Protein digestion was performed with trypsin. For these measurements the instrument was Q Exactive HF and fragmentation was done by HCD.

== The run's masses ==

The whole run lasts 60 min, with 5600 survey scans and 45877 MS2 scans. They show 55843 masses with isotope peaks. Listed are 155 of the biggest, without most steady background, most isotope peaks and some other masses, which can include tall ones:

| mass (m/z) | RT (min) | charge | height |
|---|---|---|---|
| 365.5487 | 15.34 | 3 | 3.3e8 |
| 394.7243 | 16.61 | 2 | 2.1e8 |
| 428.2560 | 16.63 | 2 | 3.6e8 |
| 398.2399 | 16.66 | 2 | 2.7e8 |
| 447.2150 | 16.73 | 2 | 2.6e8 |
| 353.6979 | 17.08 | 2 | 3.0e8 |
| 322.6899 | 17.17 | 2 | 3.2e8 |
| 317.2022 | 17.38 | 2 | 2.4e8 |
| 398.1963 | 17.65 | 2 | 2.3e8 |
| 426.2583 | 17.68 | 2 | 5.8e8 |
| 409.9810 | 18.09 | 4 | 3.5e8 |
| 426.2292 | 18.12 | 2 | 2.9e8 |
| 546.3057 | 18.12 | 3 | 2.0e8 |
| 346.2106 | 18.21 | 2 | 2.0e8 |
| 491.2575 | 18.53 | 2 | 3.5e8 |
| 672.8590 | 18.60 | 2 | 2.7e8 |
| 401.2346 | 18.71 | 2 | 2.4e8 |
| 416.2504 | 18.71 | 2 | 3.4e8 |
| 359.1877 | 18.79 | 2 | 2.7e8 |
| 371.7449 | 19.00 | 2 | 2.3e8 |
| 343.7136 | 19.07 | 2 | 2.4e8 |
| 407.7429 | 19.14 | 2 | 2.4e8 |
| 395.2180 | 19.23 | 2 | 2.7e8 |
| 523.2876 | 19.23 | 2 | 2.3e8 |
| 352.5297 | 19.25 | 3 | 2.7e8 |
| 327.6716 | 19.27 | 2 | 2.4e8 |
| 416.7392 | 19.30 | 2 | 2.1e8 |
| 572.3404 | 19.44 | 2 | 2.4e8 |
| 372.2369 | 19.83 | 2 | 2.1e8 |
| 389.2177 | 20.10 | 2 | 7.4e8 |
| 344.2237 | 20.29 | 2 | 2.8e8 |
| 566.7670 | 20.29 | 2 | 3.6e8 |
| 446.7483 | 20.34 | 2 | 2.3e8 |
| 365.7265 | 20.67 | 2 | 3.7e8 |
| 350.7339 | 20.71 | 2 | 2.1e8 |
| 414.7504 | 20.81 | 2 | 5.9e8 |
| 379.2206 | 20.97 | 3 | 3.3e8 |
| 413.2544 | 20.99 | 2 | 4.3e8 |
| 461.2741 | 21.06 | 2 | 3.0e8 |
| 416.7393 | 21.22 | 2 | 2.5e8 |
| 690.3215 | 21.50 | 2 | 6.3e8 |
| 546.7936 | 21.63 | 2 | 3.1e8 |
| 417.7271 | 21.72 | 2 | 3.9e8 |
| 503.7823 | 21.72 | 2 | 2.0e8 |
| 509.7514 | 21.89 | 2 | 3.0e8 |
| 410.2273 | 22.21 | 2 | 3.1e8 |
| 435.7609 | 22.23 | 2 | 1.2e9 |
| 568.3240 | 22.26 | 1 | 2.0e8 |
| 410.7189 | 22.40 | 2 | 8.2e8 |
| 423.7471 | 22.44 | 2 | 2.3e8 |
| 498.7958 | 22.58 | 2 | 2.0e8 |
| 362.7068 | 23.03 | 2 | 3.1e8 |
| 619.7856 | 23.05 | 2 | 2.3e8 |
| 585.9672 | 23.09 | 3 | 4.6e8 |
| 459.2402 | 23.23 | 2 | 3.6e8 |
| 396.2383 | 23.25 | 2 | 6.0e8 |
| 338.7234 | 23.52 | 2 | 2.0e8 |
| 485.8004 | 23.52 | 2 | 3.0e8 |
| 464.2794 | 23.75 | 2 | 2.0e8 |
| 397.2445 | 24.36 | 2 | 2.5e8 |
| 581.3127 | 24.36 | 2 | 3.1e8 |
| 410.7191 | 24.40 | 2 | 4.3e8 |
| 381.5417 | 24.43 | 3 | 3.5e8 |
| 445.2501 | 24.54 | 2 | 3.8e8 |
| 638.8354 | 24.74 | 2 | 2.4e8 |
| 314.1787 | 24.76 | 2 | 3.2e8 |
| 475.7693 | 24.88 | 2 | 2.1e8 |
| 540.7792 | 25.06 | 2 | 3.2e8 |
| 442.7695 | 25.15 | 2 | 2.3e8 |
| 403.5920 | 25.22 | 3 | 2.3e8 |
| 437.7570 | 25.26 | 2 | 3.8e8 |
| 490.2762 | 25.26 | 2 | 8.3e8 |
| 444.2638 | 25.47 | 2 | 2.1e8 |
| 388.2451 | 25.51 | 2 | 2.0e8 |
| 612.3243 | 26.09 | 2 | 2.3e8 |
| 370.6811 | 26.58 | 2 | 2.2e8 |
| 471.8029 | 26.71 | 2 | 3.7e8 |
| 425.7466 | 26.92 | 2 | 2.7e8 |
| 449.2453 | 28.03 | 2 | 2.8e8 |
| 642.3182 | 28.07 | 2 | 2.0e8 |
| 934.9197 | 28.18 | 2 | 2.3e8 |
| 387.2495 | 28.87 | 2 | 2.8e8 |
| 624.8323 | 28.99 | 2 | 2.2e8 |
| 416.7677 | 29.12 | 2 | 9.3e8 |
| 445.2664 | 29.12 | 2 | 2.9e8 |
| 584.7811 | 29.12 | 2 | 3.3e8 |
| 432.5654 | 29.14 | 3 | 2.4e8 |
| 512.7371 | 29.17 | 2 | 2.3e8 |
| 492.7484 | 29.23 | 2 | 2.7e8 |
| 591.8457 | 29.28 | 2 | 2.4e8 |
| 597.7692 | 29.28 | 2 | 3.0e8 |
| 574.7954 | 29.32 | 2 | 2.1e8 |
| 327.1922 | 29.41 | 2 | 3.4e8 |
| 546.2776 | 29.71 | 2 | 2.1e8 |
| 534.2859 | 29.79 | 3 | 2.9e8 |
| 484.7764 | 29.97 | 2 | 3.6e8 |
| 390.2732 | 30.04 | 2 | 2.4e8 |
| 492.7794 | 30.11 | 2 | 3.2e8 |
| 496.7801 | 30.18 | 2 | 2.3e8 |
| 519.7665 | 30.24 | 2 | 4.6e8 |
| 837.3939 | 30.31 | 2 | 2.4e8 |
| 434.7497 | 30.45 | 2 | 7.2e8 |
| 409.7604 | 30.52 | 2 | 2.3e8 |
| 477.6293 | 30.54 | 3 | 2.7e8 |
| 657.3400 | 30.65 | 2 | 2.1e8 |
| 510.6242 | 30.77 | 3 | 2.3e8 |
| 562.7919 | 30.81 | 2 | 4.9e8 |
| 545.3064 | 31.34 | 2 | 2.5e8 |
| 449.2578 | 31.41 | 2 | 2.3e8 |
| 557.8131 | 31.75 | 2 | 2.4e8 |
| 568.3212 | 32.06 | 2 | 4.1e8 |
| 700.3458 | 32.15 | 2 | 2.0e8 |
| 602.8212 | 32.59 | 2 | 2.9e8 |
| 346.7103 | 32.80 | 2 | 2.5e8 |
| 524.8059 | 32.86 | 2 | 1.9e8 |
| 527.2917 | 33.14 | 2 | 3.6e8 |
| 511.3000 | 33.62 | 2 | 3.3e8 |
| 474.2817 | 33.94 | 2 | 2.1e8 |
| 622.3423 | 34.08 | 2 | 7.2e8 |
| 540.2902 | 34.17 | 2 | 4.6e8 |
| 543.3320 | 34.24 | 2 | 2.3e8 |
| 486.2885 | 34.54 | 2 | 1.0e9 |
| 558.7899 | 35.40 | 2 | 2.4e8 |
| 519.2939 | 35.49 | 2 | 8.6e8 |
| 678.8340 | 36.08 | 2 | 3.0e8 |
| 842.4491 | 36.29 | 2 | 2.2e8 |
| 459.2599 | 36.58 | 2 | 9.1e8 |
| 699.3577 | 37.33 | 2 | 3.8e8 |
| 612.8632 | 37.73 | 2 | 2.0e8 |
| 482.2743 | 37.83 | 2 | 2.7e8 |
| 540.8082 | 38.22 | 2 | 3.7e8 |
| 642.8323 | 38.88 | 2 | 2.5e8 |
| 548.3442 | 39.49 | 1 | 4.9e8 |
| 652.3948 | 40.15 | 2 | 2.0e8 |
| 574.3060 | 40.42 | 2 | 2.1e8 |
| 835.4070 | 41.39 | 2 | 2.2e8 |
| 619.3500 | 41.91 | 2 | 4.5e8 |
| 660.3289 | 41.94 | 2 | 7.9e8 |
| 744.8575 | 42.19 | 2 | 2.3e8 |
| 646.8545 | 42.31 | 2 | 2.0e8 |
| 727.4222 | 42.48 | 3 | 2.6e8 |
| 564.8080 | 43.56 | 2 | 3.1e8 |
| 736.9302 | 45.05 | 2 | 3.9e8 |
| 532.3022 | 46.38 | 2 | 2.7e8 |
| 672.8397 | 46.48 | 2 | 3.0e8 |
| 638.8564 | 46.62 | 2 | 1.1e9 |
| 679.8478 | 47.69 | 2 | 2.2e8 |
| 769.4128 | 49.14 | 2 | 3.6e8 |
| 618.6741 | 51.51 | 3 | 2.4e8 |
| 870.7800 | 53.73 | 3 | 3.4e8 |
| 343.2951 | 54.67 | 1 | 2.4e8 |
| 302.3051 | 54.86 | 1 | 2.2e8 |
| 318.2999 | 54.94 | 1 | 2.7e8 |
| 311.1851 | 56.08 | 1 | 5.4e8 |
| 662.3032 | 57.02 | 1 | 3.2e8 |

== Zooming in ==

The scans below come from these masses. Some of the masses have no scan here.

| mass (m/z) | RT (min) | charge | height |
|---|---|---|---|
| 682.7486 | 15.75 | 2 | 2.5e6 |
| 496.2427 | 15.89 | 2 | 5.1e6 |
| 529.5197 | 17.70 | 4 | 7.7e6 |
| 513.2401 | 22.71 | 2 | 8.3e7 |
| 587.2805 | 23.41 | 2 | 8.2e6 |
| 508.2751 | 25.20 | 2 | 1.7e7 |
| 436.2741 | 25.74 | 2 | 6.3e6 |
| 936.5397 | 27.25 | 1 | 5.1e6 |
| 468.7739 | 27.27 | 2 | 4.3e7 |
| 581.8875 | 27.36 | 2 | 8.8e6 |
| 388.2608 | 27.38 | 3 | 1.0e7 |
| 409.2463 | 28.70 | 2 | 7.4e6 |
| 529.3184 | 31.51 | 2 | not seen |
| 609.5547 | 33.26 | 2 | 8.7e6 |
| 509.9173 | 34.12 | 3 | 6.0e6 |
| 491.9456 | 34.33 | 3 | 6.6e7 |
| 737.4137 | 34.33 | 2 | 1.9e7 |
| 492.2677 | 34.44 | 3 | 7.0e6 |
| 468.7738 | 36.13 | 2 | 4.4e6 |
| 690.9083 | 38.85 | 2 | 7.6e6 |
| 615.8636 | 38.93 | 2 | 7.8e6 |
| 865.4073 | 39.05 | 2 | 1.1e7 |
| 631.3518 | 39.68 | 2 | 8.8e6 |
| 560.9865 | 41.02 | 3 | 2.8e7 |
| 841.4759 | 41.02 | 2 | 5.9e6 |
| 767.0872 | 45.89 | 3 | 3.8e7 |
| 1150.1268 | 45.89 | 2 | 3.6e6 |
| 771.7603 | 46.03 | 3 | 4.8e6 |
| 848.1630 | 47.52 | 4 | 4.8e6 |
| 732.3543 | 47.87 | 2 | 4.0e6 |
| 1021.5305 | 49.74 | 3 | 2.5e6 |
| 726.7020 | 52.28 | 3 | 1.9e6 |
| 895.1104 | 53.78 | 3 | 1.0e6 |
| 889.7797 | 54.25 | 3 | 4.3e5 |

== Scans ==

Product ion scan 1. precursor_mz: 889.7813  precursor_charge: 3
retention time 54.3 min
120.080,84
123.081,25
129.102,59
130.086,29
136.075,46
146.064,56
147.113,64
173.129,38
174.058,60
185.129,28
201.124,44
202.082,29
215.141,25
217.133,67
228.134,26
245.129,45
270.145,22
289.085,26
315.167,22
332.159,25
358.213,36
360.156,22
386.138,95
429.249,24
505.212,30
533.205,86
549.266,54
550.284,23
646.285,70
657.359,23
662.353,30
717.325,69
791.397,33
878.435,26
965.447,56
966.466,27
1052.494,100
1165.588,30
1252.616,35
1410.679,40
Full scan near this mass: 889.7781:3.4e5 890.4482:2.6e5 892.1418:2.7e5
Interpreted peaks:
120.080	imm F
129.102	y1-18
130.086	y1-17
146.064	a1
147.113	y1
173.129	int(SL-28)
174.058	b1
185.129	int(LA)
201.124	int(SL)
202.082	int(NS)
217.133	int(PF-28)
228.134	int(LN)
245.129	int(PF)
289.085	b2
315.167	int(LNS)
358.213	int(PFL)
360.156	int(DPF)
386.138	b3
429.249	int(PFLA)
505.212	a4
533.205	b4
549.266	y4
646.285	b5
662.353	y5
717.325	b6
791.397	y6
878.435	y7
965.447	y8
1052.494	y9
1165.588	y10
1252.616	y11
1410.679	y13
Sequence: [+42.0106]-MDPFLALLNSLSASLSSSELC[+57.0215]ELK
Confidence: almost certain
Could also be: none close

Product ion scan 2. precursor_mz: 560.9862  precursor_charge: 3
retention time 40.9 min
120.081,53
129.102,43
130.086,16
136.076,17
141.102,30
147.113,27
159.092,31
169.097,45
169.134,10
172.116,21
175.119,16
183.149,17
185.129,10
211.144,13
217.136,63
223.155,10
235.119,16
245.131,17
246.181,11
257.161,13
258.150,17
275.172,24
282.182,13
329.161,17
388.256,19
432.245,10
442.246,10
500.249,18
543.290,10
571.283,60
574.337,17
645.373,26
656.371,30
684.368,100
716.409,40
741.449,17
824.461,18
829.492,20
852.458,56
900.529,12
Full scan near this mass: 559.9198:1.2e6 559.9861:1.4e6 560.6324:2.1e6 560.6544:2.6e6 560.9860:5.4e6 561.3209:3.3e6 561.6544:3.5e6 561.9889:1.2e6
Interpreted peaks:
129.102	y1-18
130.086	y1-17
141.102	int(PA-28)
147.113	y1
159.092	imm W
169.097	int(PA)
183.149	int(LP-28)
185.129	int(AL)
211.144	int(LP)
257.161	y2-18
275.172	y2
282.182	int(ALP)
329.161	int(AAW)
388.256	y3
442.246	int(IAAW)
500.249	b4
543.290	a5
571.283	b5
574.337	y4
645.373	y5
656.371	a6
684.368	b6
716.409	y6
824.461	a8
829.492	y7
852.458	b8
900.529	y8
Sequence: DRVEALPAIAAWIQK
Confidence: almost certain
Could also be: none close

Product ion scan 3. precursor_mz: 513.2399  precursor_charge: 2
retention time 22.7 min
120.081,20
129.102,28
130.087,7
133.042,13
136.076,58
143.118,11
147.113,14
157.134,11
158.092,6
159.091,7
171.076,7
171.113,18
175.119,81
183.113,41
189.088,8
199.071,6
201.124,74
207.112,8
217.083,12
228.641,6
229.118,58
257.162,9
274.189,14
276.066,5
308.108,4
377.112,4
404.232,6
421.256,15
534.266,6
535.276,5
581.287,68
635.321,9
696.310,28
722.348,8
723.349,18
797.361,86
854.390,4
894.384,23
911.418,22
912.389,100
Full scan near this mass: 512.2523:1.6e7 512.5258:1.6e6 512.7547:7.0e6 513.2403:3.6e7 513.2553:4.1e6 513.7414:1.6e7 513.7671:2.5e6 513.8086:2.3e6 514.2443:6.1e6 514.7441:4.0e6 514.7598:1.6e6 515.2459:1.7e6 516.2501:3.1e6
Interpreted peaks:
120.081	imm F
133.042	imm C(cam)
158.092	y1-17
175.119	y1
189.088	int(DT-28)
199.071	int(DT-18)
201.124	a2
217.083	int(DT)
229.118	b2
257.162	y2-17
274.189	y2
276.066	int(DC[+57.0215])
308.108	int(C[+57.0215]F)
377.112	int(TDC[+57.0215])
404.232	y3-17
421.256	y3
581.287	y4
696.310	y5
797.361	y6
894.384	y7-18
912.389	y7
Sequence: IDTDC[+57.0215]FVR
Confidence: almost certain
Could also be: none close

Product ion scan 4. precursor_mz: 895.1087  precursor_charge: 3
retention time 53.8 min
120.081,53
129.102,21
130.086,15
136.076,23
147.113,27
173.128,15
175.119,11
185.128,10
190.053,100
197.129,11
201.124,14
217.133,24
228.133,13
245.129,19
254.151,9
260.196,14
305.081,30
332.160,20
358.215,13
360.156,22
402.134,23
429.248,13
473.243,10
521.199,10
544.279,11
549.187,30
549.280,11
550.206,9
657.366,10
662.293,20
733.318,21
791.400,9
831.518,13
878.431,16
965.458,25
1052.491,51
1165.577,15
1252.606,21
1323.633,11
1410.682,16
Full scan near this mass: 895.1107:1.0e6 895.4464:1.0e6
Against scan 1, the neutral mass is about 15.98 Da heavier. The peaks in common include that scan's y4, y6, y7, y8, y9, y10, y11 and y13. Shifted by that mass: that scan's b6 to 733.318.
Interpreted peaks:
120.081	imm F
129.102	y1-18
130.086	y1-17
147.113	y1
173.128	int(SL-28)
185.128	int(LA)
190.053	b1
201.124	int(SL)
217.133	int(PF-28)
228.133	int(LN)
245.129	int(PF)
260.196	y2
305.081	b2
358.215	int(PFL)
360.156	int(DPF)
402.134	b3
429.248	int(PFLA)
549.280	y4
662.293	b5
733.318	b6
791.400	y6
878.431	y7
965.458	y8
1052.491	y9
1165.577	y10
1252.606	y11
1323.633	y12
1410.682	y13
Sequence: [+42.0106]-M[+15.9949]DPFLALLNSLSASLSSSELC[+57.0215]ELK
Confidence: almost certain
Could also be: none close

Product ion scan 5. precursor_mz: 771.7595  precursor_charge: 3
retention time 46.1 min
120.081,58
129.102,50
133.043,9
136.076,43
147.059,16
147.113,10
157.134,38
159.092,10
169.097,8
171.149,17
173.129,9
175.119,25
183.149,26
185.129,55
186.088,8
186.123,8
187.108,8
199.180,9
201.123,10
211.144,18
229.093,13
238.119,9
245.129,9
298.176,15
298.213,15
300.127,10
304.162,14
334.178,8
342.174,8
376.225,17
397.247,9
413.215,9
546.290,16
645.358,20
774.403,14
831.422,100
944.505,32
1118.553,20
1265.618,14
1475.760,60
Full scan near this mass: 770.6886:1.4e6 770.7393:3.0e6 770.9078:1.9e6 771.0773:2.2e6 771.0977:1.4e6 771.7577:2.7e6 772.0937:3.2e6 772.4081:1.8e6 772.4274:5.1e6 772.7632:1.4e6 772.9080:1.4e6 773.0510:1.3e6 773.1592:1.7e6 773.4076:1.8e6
Interpreted peaks:
120.081	imm F
157.134	a2
175.119	y1
183.149	int(PI-28)
185.129	b2
186.088	int(AN)
211.144	int(PI)
229.093	int(NN)
298.213	b3
304.162	y2
413.215	int(LANN)
546.290	y4
645.358	y5
774.403	y6
831.422	y7
944.505	y8
1118.553	y9
1265.618	y10
1475.760	y12
Sequence: LALANNLKPIFC[+71.0371]IGEVLEER
Confidence: highly likely
Could also be: none close

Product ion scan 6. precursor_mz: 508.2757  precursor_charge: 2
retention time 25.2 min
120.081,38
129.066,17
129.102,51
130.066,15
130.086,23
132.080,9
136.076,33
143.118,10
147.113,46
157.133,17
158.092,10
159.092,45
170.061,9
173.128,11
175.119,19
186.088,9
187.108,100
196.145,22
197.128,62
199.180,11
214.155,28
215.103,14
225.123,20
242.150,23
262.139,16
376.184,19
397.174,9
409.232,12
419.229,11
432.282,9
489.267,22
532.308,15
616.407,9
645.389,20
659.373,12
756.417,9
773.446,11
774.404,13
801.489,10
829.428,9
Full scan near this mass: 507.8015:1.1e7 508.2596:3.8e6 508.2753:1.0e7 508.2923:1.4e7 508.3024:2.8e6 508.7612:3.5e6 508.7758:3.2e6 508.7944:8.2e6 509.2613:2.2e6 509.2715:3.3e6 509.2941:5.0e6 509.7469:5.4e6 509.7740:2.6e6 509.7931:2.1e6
Interpreted peaks:
129.102	y1-18
130.086	y1-17
147.113	y1
214.155	a2
225.123	b2-17
242.150	b2
262.139	y2
376.184	y3
397.174	b4-17
489.267	y4
659.373	y6
774.404	y7
Sequence: QLDGLLNDK
Confidence: almost certain
Could also be: none close

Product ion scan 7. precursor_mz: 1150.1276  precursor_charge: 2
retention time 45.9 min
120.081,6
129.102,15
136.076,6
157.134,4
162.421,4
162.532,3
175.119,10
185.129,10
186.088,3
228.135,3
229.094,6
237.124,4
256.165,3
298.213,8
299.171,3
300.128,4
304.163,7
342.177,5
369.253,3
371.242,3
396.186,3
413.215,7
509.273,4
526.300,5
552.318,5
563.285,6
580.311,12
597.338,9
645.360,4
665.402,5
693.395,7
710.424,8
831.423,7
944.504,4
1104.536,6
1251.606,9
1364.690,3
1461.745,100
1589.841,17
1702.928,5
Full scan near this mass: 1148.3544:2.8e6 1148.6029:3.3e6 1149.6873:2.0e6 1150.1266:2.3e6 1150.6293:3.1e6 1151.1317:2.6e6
Compared with scan 5, the neutral mass is about 14.02 Da lighter. The peaks in common include scan 5's b2, b3, y1, y2, y5, y7 and y8. Moved by the same mass: scan 5's y9 to 1104.536, y10 to 1251.606, y12 to 1461.745.
Interpreted peaks:
120.081	imm F
157.134	a2
175.119	y1
185.129	b2
186.088	int(AN)
228.135	int(NL)
229.094	int(NN)
256.165	int(ALA)
298.213	b3
299.171	int(LAN)
300.128	int(ANN)
304.163	y2
342.177	int(NNL)
369.253	b4
413.215	int(LANN)
580.311	b6-17
597.338	b6
645.360	y5
693.395	b7-17
710.424	b7
831.423	y7
944.504	y8
1104.536	y9
1251.606	y10
1364.690	y11
1461.745	y12
1589.841	y13
1702.928	y14
Sequence: LALANNLKPIFC[+57.0215]IGEVLEER
Confidence: almost certain
Could also be: none close

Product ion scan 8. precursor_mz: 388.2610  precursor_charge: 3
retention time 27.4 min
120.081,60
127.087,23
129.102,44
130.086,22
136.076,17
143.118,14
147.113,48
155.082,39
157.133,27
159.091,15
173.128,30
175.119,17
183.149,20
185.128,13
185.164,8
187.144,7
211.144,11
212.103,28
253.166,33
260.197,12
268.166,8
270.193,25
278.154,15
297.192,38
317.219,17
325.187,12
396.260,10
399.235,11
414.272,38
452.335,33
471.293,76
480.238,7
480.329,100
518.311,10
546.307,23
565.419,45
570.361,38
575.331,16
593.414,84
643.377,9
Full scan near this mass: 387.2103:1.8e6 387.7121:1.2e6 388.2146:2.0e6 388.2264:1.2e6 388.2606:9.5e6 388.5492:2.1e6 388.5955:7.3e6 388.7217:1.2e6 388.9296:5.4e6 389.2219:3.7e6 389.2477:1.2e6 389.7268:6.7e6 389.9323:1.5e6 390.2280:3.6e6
Interpreted peaks:
127.087	b2-17^2+
129.102	y1-18
130.086	y1-17
147.113	y1
155.082	int(GP)
175.119	b3-18^2+
183.149	int(PL-28)
211.144	int(PL)
212.103	int(GPG)
253.166	b2-17
260.197	y2
268.166	int(PGI)
270.193	b2
317.219	y3
325.187	int(GPGI)
396.260	y4-18
414.272	y4
452.335	a4
471.293	y5
480.329	b4
565.419	a5
570.361	y6
593.414	b5
Sequence: IRPLLVGPGIK
Confidence: almost certain
Could also be: none close

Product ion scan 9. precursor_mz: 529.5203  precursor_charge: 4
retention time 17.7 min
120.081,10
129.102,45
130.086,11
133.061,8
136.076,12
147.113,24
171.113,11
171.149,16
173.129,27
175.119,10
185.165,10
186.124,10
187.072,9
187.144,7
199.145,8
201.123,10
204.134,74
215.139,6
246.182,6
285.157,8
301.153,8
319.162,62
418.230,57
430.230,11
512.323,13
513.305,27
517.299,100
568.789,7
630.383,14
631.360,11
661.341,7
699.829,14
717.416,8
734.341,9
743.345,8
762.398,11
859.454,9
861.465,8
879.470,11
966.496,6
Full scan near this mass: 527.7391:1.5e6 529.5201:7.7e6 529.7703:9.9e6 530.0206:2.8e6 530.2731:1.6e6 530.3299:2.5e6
Interpreted peaks: -
Sequence: no peptide assigned

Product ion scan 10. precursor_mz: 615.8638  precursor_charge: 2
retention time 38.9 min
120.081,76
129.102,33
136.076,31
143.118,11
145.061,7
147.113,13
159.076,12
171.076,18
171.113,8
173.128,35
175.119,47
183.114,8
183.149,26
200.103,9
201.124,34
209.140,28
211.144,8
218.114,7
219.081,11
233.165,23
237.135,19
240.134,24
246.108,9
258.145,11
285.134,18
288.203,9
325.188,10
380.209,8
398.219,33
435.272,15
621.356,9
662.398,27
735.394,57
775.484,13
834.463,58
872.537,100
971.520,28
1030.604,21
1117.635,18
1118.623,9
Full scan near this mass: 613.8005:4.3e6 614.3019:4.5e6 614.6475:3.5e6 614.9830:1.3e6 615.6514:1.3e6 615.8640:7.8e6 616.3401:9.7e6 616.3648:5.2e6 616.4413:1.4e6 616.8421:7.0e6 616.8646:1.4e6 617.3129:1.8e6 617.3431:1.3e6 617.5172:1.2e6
Interpreted peaks:
120.081	imm F
145.061	int(SG)
159.076	int(GT)
173.128	a2
175.119	y1
183.114	b2-18
183.149	int(PI-28)
201.124	b2
211.144	int(PI)
240.134	b3-18
246.108	int(SGT)
258.145	b3
288.203	y2
325.188	int(PIN)
435.272	y3
662.398	y5
775.484	y6
872.537	y7
1030.604	y9
1117.635	y10
Sequence: LSGTPINIFIR
Confidence: almost certain
Could also be: none close

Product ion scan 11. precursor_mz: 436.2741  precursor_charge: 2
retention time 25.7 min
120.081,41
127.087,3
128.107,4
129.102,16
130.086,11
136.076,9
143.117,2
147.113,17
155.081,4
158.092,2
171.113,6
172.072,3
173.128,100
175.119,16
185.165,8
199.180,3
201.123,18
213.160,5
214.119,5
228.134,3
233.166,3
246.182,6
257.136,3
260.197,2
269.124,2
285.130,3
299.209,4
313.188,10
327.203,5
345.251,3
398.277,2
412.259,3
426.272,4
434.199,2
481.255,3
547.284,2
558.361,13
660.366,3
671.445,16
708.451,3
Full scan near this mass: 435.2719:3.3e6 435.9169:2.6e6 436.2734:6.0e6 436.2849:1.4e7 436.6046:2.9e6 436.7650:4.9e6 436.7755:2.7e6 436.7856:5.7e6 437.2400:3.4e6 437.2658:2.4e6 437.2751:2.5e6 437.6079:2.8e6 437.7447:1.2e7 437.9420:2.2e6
Interpreted peaks:
120.081	imm F
129.102	y1-18
130.086	y1-17
147.113	y1
257.136	a2
260.197	y2
285.130	b2
481.255	b4-18
Sequence: HFITLIK
Confidence: highly likely
Could also be: none close

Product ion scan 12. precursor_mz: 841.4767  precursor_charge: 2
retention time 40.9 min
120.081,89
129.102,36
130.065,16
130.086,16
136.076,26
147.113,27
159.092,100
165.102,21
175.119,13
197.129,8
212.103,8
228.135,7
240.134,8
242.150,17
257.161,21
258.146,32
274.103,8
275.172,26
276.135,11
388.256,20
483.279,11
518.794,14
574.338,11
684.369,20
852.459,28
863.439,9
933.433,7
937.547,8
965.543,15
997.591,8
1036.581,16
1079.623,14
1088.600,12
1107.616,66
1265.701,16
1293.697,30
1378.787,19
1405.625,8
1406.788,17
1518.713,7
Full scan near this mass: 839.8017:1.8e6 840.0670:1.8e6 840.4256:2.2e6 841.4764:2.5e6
Interpreted peaks:
129.102	y1-18
130.086	y1-17
147.113	y1
159.092	imm W
242.150	int(IQ)
257.161	y2-18
258.146	y2-17
275.172	y2
388.256	y3
483.279	b9^2+
518.794	b10^2+
574.338	y4
684.369	b6
852.459	b8
937.547	a9
965.543	b9
997.591	y9
1036.581	b10
1079.623	a11
1107.616	b11
1265.701	a12
1293.697	b12
1378.787	a13
1406.788	b13
Sequence: DRVEALPAIAAWIQK at M+1
Confidence: almost certain
Could also be: none close

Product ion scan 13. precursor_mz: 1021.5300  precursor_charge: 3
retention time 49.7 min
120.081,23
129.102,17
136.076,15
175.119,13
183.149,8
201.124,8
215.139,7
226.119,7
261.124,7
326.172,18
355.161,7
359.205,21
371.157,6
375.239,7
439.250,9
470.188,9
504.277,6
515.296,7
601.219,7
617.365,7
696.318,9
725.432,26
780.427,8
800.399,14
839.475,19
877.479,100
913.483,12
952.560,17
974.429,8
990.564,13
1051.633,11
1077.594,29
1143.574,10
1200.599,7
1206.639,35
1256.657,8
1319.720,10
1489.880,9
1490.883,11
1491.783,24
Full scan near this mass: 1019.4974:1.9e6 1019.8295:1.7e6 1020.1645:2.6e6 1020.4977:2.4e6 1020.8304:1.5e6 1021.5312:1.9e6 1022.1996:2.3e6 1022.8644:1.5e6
Interpreted peaks:
120.081	imm F
136.076	imm Y
175.119	y1
201.124	int(TV)
215.139	int(IT)
261.124	int(PY)
375.239	y3
504.277	y4
617.365	y5
780.427	y6
800.399	b6
877.479	y7
913.483	b7
990.564	y8
1077.594	y9
1143.574	b9
1206.639	y10
1256.657	b10
1319.720	y11
1491.783	y13
Sequence: YKFDFVITEIGGTVGDIESLPYLESIR at M+1
Confidence: almost certain
Could also be: none close

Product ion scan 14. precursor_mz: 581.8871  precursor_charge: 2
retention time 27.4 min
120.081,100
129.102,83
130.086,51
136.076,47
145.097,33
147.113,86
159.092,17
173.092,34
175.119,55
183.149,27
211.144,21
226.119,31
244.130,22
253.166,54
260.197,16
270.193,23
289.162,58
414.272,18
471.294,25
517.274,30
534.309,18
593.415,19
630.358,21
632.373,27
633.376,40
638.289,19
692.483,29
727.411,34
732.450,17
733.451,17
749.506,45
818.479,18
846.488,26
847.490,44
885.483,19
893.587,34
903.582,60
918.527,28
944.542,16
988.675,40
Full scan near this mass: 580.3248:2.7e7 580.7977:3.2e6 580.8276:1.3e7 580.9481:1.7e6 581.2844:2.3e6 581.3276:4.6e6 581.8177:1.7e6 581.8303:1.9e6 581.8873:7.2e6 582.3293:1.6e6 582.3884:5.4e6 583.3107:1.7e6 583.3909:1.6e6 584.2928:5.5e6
The same neutral mass as scan 8, at another charge and at about the same time. The peaks in common include scan 8's b2, b5, y1, y2, y4 and y5.
Interpreted peaks:
129.102	y1-18
130.086	y1-17
147.113	y1
253.166	b2-17
260.197	y2
270.193	b2
414.272	y4
471.294	y5
593.415	b5
692.483	b6
749.506	b7
893.587	y9
903.582	b9
Sequence: IRPLLVGPGIK
Confidence: almost certain
Could also be: none close
Apparently also in the isolation window: ASGHVDAFNDPLIDNR, 3+, precursor 580.95. Ions: y1 175.119, y2 289.162, y4 517.274, y5 630.358, b7 638.289, y6 727.411

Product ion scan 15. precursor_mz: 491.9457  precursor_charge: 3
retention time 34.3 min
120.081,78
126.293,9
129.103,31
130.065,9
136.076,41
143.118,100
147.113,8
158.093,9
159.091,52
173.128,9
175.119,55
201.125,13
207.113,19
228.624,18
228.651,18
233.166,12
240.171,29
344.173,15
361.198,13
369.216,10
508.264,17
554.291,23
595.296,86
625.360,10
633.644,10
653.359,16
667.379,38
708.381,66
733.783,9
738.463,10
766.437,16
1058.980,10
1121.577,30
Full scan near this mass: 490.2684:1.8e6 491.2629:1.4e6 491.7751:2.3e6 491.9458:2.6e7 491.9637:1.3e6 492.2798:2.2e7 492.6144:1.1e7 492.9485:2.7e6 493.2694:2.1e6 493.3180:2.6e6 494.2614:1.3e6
Interpreted peaks:
120.081	imm F
158.093	y1-17
159.091	imm W
173.128	int(IS-28)
175.119	y1
201.125	int(IS)
344.173	y2-17
361.198	y2
508.264	y3
595.296	y4
625.360	a6
653.359	b6
708.381	y5
766.437	b7
Sequence: IPKEQGIISFWR
Confidence: almost certain
Could also be: none close

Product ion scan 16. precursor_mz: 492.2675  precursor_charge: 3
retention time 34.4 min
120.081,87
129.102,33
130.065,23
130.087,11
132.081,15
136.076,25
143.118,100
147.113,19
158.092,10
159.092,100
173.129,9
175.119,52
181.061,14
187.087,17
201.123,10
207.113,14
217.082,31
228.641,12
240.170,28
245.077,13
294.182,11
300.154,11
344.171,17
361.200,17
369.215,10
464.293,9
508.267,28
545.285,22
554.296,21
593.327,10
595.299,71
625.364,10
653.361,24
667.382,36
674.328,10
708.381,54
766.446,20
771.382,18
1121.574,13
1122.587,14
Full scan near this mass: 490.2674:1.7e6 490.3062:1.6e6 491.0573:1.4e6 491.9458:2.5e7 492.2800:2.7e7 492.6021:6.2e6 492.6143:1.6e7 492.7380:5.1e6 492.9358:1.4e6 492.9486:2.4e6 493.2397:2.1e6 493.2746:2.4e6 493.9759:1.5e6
Interpreted peaks:
136.076	imm Y
158.092	y1-17
159.092	imm W
175.119	y1
545.285	y4
674.328	y5
771.382	y6
Sequence: KYILWPEIC[+57.0215]PR
Confidence: highly likely
Could also be: none close

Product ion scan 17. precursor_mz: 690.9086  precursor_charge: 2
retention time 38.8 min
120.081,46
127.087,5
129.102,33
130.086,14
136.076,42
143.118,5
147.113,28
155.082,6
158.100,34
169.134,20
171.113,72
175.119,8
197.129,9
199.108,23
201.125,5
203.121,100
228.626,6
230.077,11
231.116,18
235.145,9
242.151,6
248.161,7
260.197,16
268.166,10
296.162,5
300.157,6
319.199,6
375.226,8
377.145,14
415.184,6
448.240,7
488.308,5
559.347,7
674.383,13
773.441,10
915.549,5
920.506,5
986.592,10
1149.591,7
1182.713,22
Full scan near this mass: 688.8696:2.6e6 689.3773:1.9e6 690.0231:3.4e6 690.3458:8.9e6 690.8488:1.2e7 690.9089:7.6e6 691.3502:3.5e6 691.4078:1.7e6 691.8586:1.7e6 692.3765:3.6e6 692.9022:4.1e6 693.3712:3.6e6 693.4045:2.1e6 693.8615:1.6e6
Interpreted peaks:
129.102	y1-18
130.086	y1-17
147.113	y1
171.113	a2
199.108	b2
201.125	y2-17
268.166	a3
296.162	b3
319.199	y3
448.240	y4
915.549	y8
986.592	y9
1182.713	y11
Sequence: TPPVAIQLLETAK
Confidence: more likely than not
Could also be: none close

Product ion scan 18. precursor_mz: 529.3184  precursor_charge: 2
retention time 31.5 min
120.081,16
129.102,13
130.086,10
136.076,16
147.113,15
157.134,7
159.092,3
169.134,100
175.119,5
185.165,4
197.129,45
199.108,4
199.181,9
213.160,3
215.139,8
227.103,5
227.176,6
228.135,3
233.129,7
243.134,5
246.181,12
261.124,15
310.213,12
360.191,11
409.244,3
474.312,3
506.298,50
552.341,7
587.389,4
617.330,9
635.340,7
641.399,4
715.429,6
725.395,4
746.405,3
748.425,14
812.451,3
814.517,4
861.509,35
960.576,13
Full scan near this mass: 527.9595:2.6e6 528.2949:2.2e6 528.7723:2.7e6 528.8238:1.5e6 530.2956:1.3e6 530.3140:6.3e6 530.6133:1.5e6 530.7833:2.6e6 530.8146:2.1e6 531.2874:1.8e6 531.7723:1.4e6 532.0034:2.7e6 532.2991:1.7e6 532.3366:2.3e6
Interpreted peaks:
129.102	y1-18
130.086	y1-17
136.076	imm Y
147.113	y1
169.134	a2
185.165	int(VL-28)
197.129	b2
199.108	int(EP-28)
199.181	int(LL-28)
213.160	int(VL)
215.139	int(LE-28)
227.103	int(EP)
227.176	int(LL)
233.129	int(PY-28)
243.134	int(LE)
246.181	y2
261.124	int(PY)
310.213	b3
360.191	int(PYV)
409.244	y3
506.298	y4
552.341	b5
617.330	y5-18
635.340	y5
748.425	y6
812.451	b7
861.509	y7
960.576	y8
Sequence: PVLLEPYVK
Confidence: almost certain
Could also be: none close

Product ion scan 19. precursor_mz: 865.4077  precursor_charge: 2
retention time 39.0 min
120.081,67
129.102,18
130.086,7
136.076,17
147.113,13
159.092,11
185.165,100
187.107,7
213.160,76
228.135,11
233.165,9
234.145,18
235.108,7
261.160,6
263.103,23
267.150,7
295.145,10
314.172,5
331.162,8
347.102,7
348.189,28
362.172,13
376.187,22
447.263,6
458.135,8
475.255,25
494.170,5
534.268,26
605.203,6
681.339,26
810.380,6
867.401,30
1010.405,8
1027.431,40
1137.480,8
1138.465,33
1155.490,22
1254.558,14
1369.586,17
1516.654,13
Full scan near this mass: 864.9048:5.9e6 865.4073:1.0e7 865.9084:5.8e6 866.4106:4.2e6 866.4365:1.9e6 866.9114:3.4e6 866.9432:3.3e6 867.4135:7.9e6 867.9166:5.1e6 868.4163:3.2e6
Interpreted peaks:
120.081	imm F
129.102	y1-18
130.086	y1-17
147.113	y1
159.092	imm W
185.165	a2
213.160	b2
228.135	int(VQ)
233.165	int(LF-28)
234.145	y2
235.108	int(FD-28)
261.160	int(LF)
263.103	int(FD)
331.162	y3-17
347.102	int(C[+57.0215]GE)
348.189	y3
362.172	int(FDV)
376.187	int(LFD)
447.263	a4
475.255	b4
494.170	int(C[+57.0215]GEF)
534.268	y4
681.339	y5
810.380	y6
867.401	y7
1010.405	y8-17
1027.431	y8
1137.480	y9-18
1138.465	y9-17
1155.490	y9
1254.558	y10
1369.586	y11
1516.654	y12
Sequence: VLFDVQC[+57.0215]GEFWNSK at M+1
Confidence: almost certain
Could also be: none close

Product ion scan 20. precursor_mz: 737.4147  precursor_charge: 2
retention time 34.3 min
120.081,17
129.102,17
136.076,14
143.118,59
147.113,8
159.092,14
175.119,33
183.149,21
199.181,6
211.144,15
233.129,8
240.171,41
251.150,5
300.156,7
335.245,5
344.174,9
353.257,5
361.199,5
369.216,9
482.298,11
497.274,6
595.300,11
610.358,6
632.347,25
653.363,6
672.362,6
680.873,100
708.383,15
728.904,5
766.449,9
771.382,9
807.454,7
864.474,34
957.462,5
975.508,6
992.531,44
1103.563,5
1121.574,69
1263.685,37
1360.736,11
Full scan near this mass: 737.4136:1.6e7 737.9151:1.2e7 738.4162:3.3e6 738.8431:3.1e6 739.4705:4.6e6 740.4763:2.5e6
Same neutral mass as scan 15, in a different charge state and at about the same time. Shared peaks include scan 15's b6, b7, y1, y2, y4 and y5.
Interpreted peaks:
120.081	imm F
159.092	imm W
175.119	y1
183.149	a2
211.144	b2
344.174	y2-17
361.199	y2
595.300	y4
632.347	y10^2+
653.363	b6
672.362	y11-17^2+
680.873	y11^2+
708.383	y5
728.904	p-17^2+
766.449	b7
1263.685	y10
1360.736	y11
Sequence: IPKEQGIISFWR
Confidence: almost certain
Could also be: none close

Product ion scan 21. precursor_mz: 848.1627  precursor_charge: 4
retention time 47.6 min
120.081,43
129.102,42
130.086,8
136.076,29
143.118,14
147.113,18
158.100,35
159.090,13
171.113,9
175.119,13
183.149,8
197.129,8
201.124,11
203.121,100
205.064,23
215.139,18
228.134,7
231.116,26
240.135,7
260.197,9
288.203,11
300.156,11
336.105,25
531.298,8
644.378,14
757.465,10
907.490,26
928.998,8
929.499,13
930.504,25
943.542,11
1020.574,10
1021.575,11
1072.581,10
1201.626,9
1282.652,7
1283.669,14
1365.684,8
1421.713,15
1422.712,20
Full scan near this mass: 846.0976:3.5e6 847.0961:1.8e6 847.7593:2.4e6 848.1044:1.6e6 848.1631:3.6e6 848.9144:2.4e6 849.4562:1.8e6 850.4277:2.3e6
Interpreted peaks:
136.076	imm Y
159.090	imm W
175.119	y1
203.121	a2
231.116	b2
288.203	y2
531.298	y4
644.378	y5
757.465	y6
943.542	y7
1072.581	y8
1201.626	y9
1421.713	y11
1422.712	y11 M+1
Sequence: MVSDINTGWQHLEQAEKGYEEWLLNEIR at M+1
Confidence: highly likely
Could also be: none close

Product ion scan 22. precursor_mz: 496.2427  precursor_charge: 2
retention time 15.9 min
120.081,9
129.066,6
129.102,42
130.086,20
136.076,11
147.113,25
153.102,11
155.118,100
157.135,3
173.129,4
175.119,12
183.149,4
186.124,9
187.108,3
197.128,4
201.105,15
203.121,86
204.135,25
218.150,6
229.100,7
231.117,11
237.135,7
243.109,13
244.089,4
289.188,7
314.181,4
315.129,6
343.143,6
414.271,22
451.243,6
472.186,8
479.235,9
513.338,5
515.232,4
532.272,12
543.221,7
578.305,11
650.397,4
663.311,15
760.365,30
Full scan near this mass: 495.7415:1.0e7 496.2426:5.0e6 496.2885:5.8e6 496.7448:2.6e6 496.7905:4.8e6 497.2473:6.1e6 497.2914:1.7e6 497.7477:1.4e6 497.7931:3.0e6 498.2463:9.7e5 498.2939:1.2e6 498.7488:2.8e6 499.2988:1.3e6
Interpreted peaks:
129.102	y1-18
130.086	y1-17
147.113	y1
201.105	y4-17^2+
203.121	a2
218.150	y2
231.117	b2
289.188	y3
315.129	int(NEA)
343.143	int(PMN)
472.186	int(PMNE)
532.272	y5
543.221	int(PMNEA)
663.311	y6
760.365	y7
Sequence: VMPMNEAAK at M+1
Confidence: almost certain
Could also be: none close

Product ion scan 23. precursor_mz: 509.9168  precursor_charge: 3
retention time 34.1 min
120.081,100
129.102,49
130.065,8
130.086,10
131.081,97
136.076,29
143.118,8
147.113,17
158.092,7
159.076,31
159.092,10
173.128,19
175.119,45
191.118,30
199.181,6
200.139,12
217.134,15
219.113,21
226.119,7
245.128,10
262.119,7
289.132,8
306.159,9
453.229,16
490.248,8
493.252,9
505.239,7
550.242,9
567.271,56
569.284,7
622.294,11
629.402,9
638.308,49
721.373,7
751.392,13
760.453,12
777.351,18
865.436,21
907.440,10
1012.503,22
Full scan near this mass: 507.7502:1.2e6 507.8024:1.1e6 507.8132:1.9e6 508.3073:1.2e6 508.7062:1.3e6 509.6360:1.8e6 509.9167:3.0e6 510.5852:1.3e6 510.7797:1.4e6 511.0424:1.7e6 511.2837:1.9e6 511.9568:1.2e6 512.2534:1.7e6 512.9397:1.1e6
Interpreted peaks:
120.081	imm F
131.081	a2
158.092	y1-17
159.076	b2
175.119	y1
262.119	int(FN)
289.132	y2-17
306.159	y2
453.229	y3
505.239	int(NDKF)
550.242	y4-17
567.271	y4
638.308	y5
751.392	y6
777.351	b7
865.436	y7
1012.503	y8
Sequence: SANDKFNLANFMR
Confidence: almost certain
Could also be: none close

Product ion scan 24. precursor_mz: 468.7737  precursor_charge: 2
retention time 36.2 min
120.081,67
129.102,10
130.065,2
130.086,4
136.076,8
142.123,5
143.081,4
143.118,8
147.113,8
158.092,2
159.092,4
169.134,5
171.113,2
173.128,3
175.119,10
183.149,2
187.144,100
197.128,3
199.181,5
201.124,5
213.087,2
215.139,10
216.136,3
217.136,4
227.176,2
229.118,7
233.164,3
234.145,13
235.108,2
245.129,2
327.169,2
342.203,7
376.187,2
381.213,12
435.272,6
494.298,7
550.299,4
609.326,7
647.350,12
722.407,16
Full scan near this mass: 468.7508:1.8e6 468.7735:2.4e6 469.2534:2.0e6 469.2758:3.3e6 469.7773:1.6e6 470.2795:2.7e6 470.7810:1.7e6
Interpreted peaks:
120.081	imm F
129.102	y1-18
130.086	y1-17
147.113	y1
187.144	a2
197.128	b2-18
199.181	int(II-28)
201.124	int(ID-28)
215.139	b2
216.136	y2-18
227.176	int(II)
229.118	int(ID)
234.145	y2
235.108	int(FS)
342.203	int(IID)
376.187	int(DIF)
381.213	y3
494.298	y4
609.326	y5
722.407	y6
Sequence: TIIDIFSK
Confidence: almost certain
Could also be: none close

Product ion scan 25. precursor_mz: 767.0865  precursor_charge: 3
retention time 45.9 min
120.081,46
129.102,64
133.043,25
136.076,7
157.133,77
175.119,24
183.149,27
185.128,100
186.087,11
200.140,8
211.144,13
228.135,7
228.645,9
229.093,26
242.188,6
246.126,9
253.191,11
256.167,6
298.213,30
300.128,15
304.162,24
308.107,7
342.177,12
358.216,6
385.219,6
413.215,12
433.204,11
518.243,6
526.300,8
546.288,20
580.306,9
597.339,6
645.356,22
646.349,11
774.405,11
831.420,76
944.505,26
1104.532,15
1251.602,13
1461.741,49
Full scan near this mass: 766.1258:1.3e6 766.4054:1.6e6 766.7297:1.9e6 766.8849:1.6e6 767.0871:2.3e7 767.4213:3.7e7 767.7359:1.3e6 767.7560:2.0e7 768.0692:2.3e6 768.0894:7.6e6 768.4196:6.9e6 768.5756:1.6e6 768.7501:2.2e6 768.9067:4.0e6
Same neutral mass as scan 7, at another charge and at about the same time. Shared peaks include scan 7's y1, y2, y5, y7, y8, y9, y10 and y12.
Interpreted peaks:
120.081	imm F
133.043	imm C(cam)
157.133	a2
175.119	y1
183.149	int(PI-28)
185.128	b2
186.087	int(AN)
200.140	int(NL-28)
211.144	int(PI)
228.135	int(NL)
229.093	int(NN)
242.188	int(LK)
256.167	int(ALA)
298.213	b3
300.128	int(ANN)
304.162	y2
308.107	int(FC[+57.0215])
342.177	int(NNL)
413.215	int(LANN)
433.204	y3
518.243	int(PIFC[+57.0215])
546.288	y4
580.306	b6-17
597.339	b6
645.356	y5
774.405	y6
831.420	y7
944.505	y8
1104.532	y9
1251.602	y10
1461.741	y12
Sequence: LALANNLKPIFC[+57.0215]IGEVLEER
Confidence: almost certain
Could also be: none close

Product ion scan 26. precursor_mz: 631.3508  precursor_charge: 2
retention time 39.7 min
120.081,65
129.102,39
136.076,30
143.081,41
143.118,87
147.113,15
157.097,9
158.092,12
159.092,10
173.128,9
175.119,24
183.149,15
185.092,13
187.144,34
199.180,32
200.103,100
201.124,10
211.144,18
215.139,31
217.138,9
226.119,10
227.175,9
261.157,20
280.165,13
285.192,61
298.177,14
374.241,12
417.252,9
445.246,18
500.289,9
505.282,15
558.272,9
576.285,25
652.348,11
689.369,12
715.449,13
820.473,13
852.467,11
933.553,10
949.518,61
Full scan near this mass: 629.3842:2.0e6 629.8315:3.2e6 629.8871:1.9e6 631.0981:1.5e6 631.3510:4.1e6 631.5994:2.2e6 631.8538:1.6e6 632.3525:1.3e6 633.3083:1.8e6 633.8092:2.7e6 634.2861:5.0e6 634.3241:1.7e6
Interpreted peaks:
120.081	imm F
129.102	y1-18
143.081	b2
147.113	y1
200.103	b3
261.157	y2
280.165	int(IPS-18)
298.177	int(IPS)
374.241	y3
445.246	int(PSLF)
505.282	y4
576.285	int(PSLFM)
652.348	y5
689.369	int(PSLFMI)
852.467	y7
949.518	y8
Sequence: AAGIPSLFMINK
Confidence: almost certain
Could also be: none close

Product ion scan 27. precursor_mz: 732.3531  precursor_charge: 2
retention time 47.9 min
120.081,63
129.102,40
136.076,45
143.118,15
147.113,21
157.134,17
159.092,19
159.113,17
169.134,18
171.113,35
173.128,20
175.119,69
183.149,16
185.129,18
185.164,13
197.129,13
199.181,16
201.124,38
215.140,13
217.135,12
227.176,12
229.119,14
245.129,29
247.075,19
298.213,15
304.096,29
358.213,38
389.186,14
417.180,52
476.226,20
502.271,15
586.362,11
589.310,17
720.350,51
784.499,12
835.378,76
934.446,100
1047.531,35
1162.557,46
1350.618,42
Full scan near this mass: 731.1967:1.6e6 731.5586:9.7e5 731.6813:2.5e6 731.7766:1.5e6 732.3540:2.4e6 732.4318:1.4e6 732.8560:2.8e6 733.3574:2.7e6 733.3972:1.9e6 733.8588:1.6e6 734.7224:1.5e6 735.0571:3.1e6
Interpreted peaks:
143.118	a2
159.092	imm W
171.113	b2
175.119	y1
201.124	int(DI-28)
229.119	int(DI)
247.075	int(MD)
304.096	int(GMD)
389.186	a4
417.180	b4
476.226	y3
589.310	y4
720.350	y5
835.378	y6
934.446	y7
1047.531	y8
1162.557	y9
1350.618	y11
Sequence: IGMDIVDMIWDR
Confidence: almost certain
Could also be: none close

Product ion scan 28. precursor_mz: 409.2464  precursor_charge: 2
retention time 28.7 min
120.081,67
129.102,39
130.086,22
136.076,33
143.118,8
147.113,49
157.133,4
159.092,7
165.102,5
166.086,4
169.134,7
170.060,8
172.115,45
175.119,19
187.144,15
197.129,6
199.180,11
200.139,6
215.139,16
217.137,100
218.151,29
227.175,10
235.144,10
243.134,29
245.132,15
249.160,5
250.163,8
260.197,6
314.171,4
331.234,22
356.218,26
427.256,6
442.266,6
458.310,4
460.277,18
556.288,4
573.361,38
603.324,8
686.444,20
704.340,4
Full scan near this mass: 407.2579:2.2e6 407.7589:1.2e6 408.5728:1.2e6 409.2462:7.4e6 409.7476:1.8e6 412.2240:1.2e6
Interpreted peaks:
129.102	y1-18
130.086	y1-17
147.113	y1
199.180	int(LI-28)
200.139	y2-18
215.139	int(IE-28)
217.137	a2
218.151	y2
227.175	int(LI)
243.134	int(IE)
245.132	b2
314.171	int(ELA)
331.234	y3
356.218	int(LIE)
427.256	int(IELA)
442.266	y4-18
460.277	y4
573.361	y5
686.444	y6
Sequence: MLIELAK
Confidence: more likely than not
Could also be: MLLELAK (less likely)

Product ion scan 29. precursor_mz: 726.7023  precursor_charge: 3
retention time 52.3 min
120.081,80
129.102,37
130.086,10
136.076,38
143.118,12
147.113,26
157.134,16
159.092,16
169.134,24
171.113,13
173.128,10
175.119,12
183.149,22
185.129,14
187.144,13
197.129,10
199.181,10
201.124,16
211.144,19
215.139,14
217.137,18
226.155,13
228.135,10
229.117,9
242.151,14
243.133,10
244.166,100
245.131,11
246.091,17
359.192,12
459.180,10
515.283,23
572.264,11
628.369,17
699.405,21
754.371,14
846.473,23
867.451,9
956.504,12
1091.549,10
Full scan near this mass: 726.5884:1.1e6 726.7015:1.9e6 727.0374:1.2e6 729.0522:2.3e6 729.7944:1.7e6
Interpreted peaks:
120.081	imm F
129.102	y1-18
130.086	y1-17
143.118	int(LG-28)
147.113	y1
157.134	int(IA-28)
171.113	int(LG)
173.128	int(VT-28)
185.129	int(IA)
187.144	int(TI-28)
197.129	int(TI-18)
201.124	int(VT)
215.139	int(TI)
226.155	y2-18
229.117	int(DI)
242.151	int(ALG)
244.166	y2
246.091	int(MN)
359.192	y3
459.180	b5
515.283	y5
572.264	b6
628.369	y6
699.405	y7
846.473	y8
867.451	b9-18
956.504	b10
1091.549	y10
Sequence: TGNADIVTIAMNMFALGVDPK
Confidence: almost certain
Could also be: none close

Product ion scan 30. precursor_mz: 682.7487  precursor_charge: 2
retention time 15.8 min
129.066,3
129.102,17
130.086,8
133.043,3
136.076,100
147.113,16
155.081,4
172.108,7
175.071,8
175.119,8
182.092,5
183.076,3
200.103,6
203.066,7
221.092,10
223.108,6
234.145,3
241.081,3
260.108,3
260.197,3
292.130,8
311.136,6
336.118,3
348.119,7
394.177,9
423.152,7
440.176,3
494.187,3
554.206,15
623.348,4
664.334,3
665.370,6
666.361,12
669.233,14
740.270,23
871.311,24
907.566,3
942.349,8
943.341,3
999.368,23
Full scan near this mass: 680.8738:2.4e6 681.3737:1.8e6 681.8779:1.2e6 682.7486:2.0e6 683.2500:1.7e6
Interpreted peaks:
129.066	int(GA)
129.102	y1-18
130.086	y1-17
133.043	imm C(cam)
136.076	imm Y
147.113	y1
175.071	a2
203.066	b2
221.092	int(YG)
234.145	y2
260.108	int(GAM)
292.130	int(YGA)
348.119	b3-18
394.177	y3
423.152	b4
494.187	b5
554.206	y4
669.233	y5
740.270	y6
871.311	y7
942.349	y8
999.368	y9
Sequence: DSYGAMADC[+57.0215]C[+57.0215]SK
Confidence: almost certain
Could also be: none close

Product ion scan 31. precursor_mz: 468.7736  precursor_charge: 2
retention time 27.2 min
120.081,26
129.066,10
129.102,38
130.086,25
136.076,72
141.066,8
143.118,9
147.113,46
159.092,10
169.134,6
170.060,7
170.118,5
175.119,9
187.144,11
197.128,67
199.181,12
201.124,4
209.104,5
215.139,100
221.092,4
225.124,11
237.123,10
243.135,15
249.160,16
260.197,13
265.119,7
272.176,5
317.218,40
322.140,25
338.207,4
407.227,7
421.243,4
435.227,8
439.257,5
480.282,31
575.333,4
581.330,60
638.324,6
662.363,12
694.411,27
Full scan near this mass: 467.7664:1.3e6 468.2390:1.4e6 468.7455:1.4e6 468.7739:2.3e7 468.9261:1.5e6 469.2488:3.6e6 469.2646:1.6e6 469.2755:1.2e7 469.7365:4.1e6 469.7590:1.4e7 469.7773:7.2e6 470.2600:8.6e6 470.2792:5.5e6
Interpreted peaks:
129.102	y1-18
130.086	y1-17
136.076	imm Y
147.113	y1
215.139	a2
221.092	int(YG)
225.124	b2-18
237.123	int(TY-28)
243.135	b2
260.197	y2
265.119	int(TY)
317.218	y3
322.140	int(TYG)
338.207	b3-18
435.227	int(ITYG)
439.257	b4-18
480.282	y4
581.330	y5
694.411	y6
Sequence: ELITYGLK
Confidence: almost certain
Could also be: none close

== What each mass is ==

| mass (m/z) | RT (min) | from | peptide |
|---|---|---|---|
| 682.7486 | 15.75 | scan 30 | DSYGAMADC[+57.0215]C[+57.0215]SK |
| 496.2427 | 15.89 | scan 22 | VMPMNEAAK at M+1 |
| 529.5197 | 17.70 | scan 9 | unknown |
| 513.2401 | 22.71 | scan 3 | IDTDC[+57.0215]FVR |
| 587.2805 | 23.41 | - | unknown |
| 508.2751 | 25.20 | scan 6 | QLDGLLNDK |
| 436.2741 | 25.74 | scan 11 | HFITLIK |
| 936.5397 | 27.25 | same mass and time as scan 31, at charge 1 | ELITYGLK |
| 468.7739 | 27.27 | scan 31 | ELITYGLK |
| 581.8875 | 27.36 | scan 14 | IRPLLVGPGIK |
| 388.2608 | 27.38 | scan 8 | IRPLLVGPGIK |
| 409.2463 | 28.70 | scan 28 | MLIELAK (I or L uncertain) |
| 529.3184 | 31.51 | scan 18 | PVLLEPYVK |
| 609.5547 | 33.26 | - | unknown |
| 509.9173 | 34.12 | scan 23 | SANDKFNLANFMR |
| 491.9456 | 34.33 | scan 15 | IPKEQGIISFWR |
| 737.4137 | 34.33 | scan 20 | IPKEQGIISFWR |
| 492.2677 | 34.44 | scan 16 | KYILWPEIC[+57.0215]PR |
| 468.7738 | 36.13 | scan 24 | TIIDIFSK |
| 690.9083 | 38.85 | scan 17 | TPPVAIQLLETAK (uncertain) |
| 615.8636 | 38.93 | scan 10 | LSGTPINIFIR |
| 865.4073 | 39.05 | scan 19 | VLFDVQC[+57.0215]GEFWNSK at M+1 |
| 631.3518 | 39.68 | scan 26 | AAGIPSLFMINK |
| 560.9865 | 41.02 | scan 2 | DRVEALPAIAAWIQK |
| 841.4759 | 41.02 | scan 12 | DRVEALPAIAAWIQK at M+1 |
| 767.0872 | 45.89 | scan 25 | LALANNLKPIFC[+57.0215]IGEVLEER |
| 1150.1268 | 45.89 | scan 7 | LALANNLKPIFC[+57.0215]IGEVLEER |
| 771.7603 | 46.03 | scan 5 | LALANNLKPIFC[+71.0371]IGEVLEER |
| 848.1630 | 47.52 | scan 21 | MVSDINTGWQHLEQAEKGYEEWLLNEIR at M+1 |
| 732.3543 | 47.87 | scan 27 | IGMDIVDMIWDR |
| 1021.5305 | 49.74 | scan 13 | YKFDFVITEIGGTVGDIESLPYLESIR at M+1 |
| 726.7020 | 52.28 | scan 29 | TGNADIVTIAMNMFALGVDPK |
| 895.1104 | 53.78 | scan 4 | [+42.0106]-M[+15.9949]DPFLALLNSLSASLSSSELC[+57.0215]ELK |
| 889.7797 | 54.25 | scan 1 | [+42.0106]-MDPFLALLNSLSASLSSSELC[+57.0215]ELK |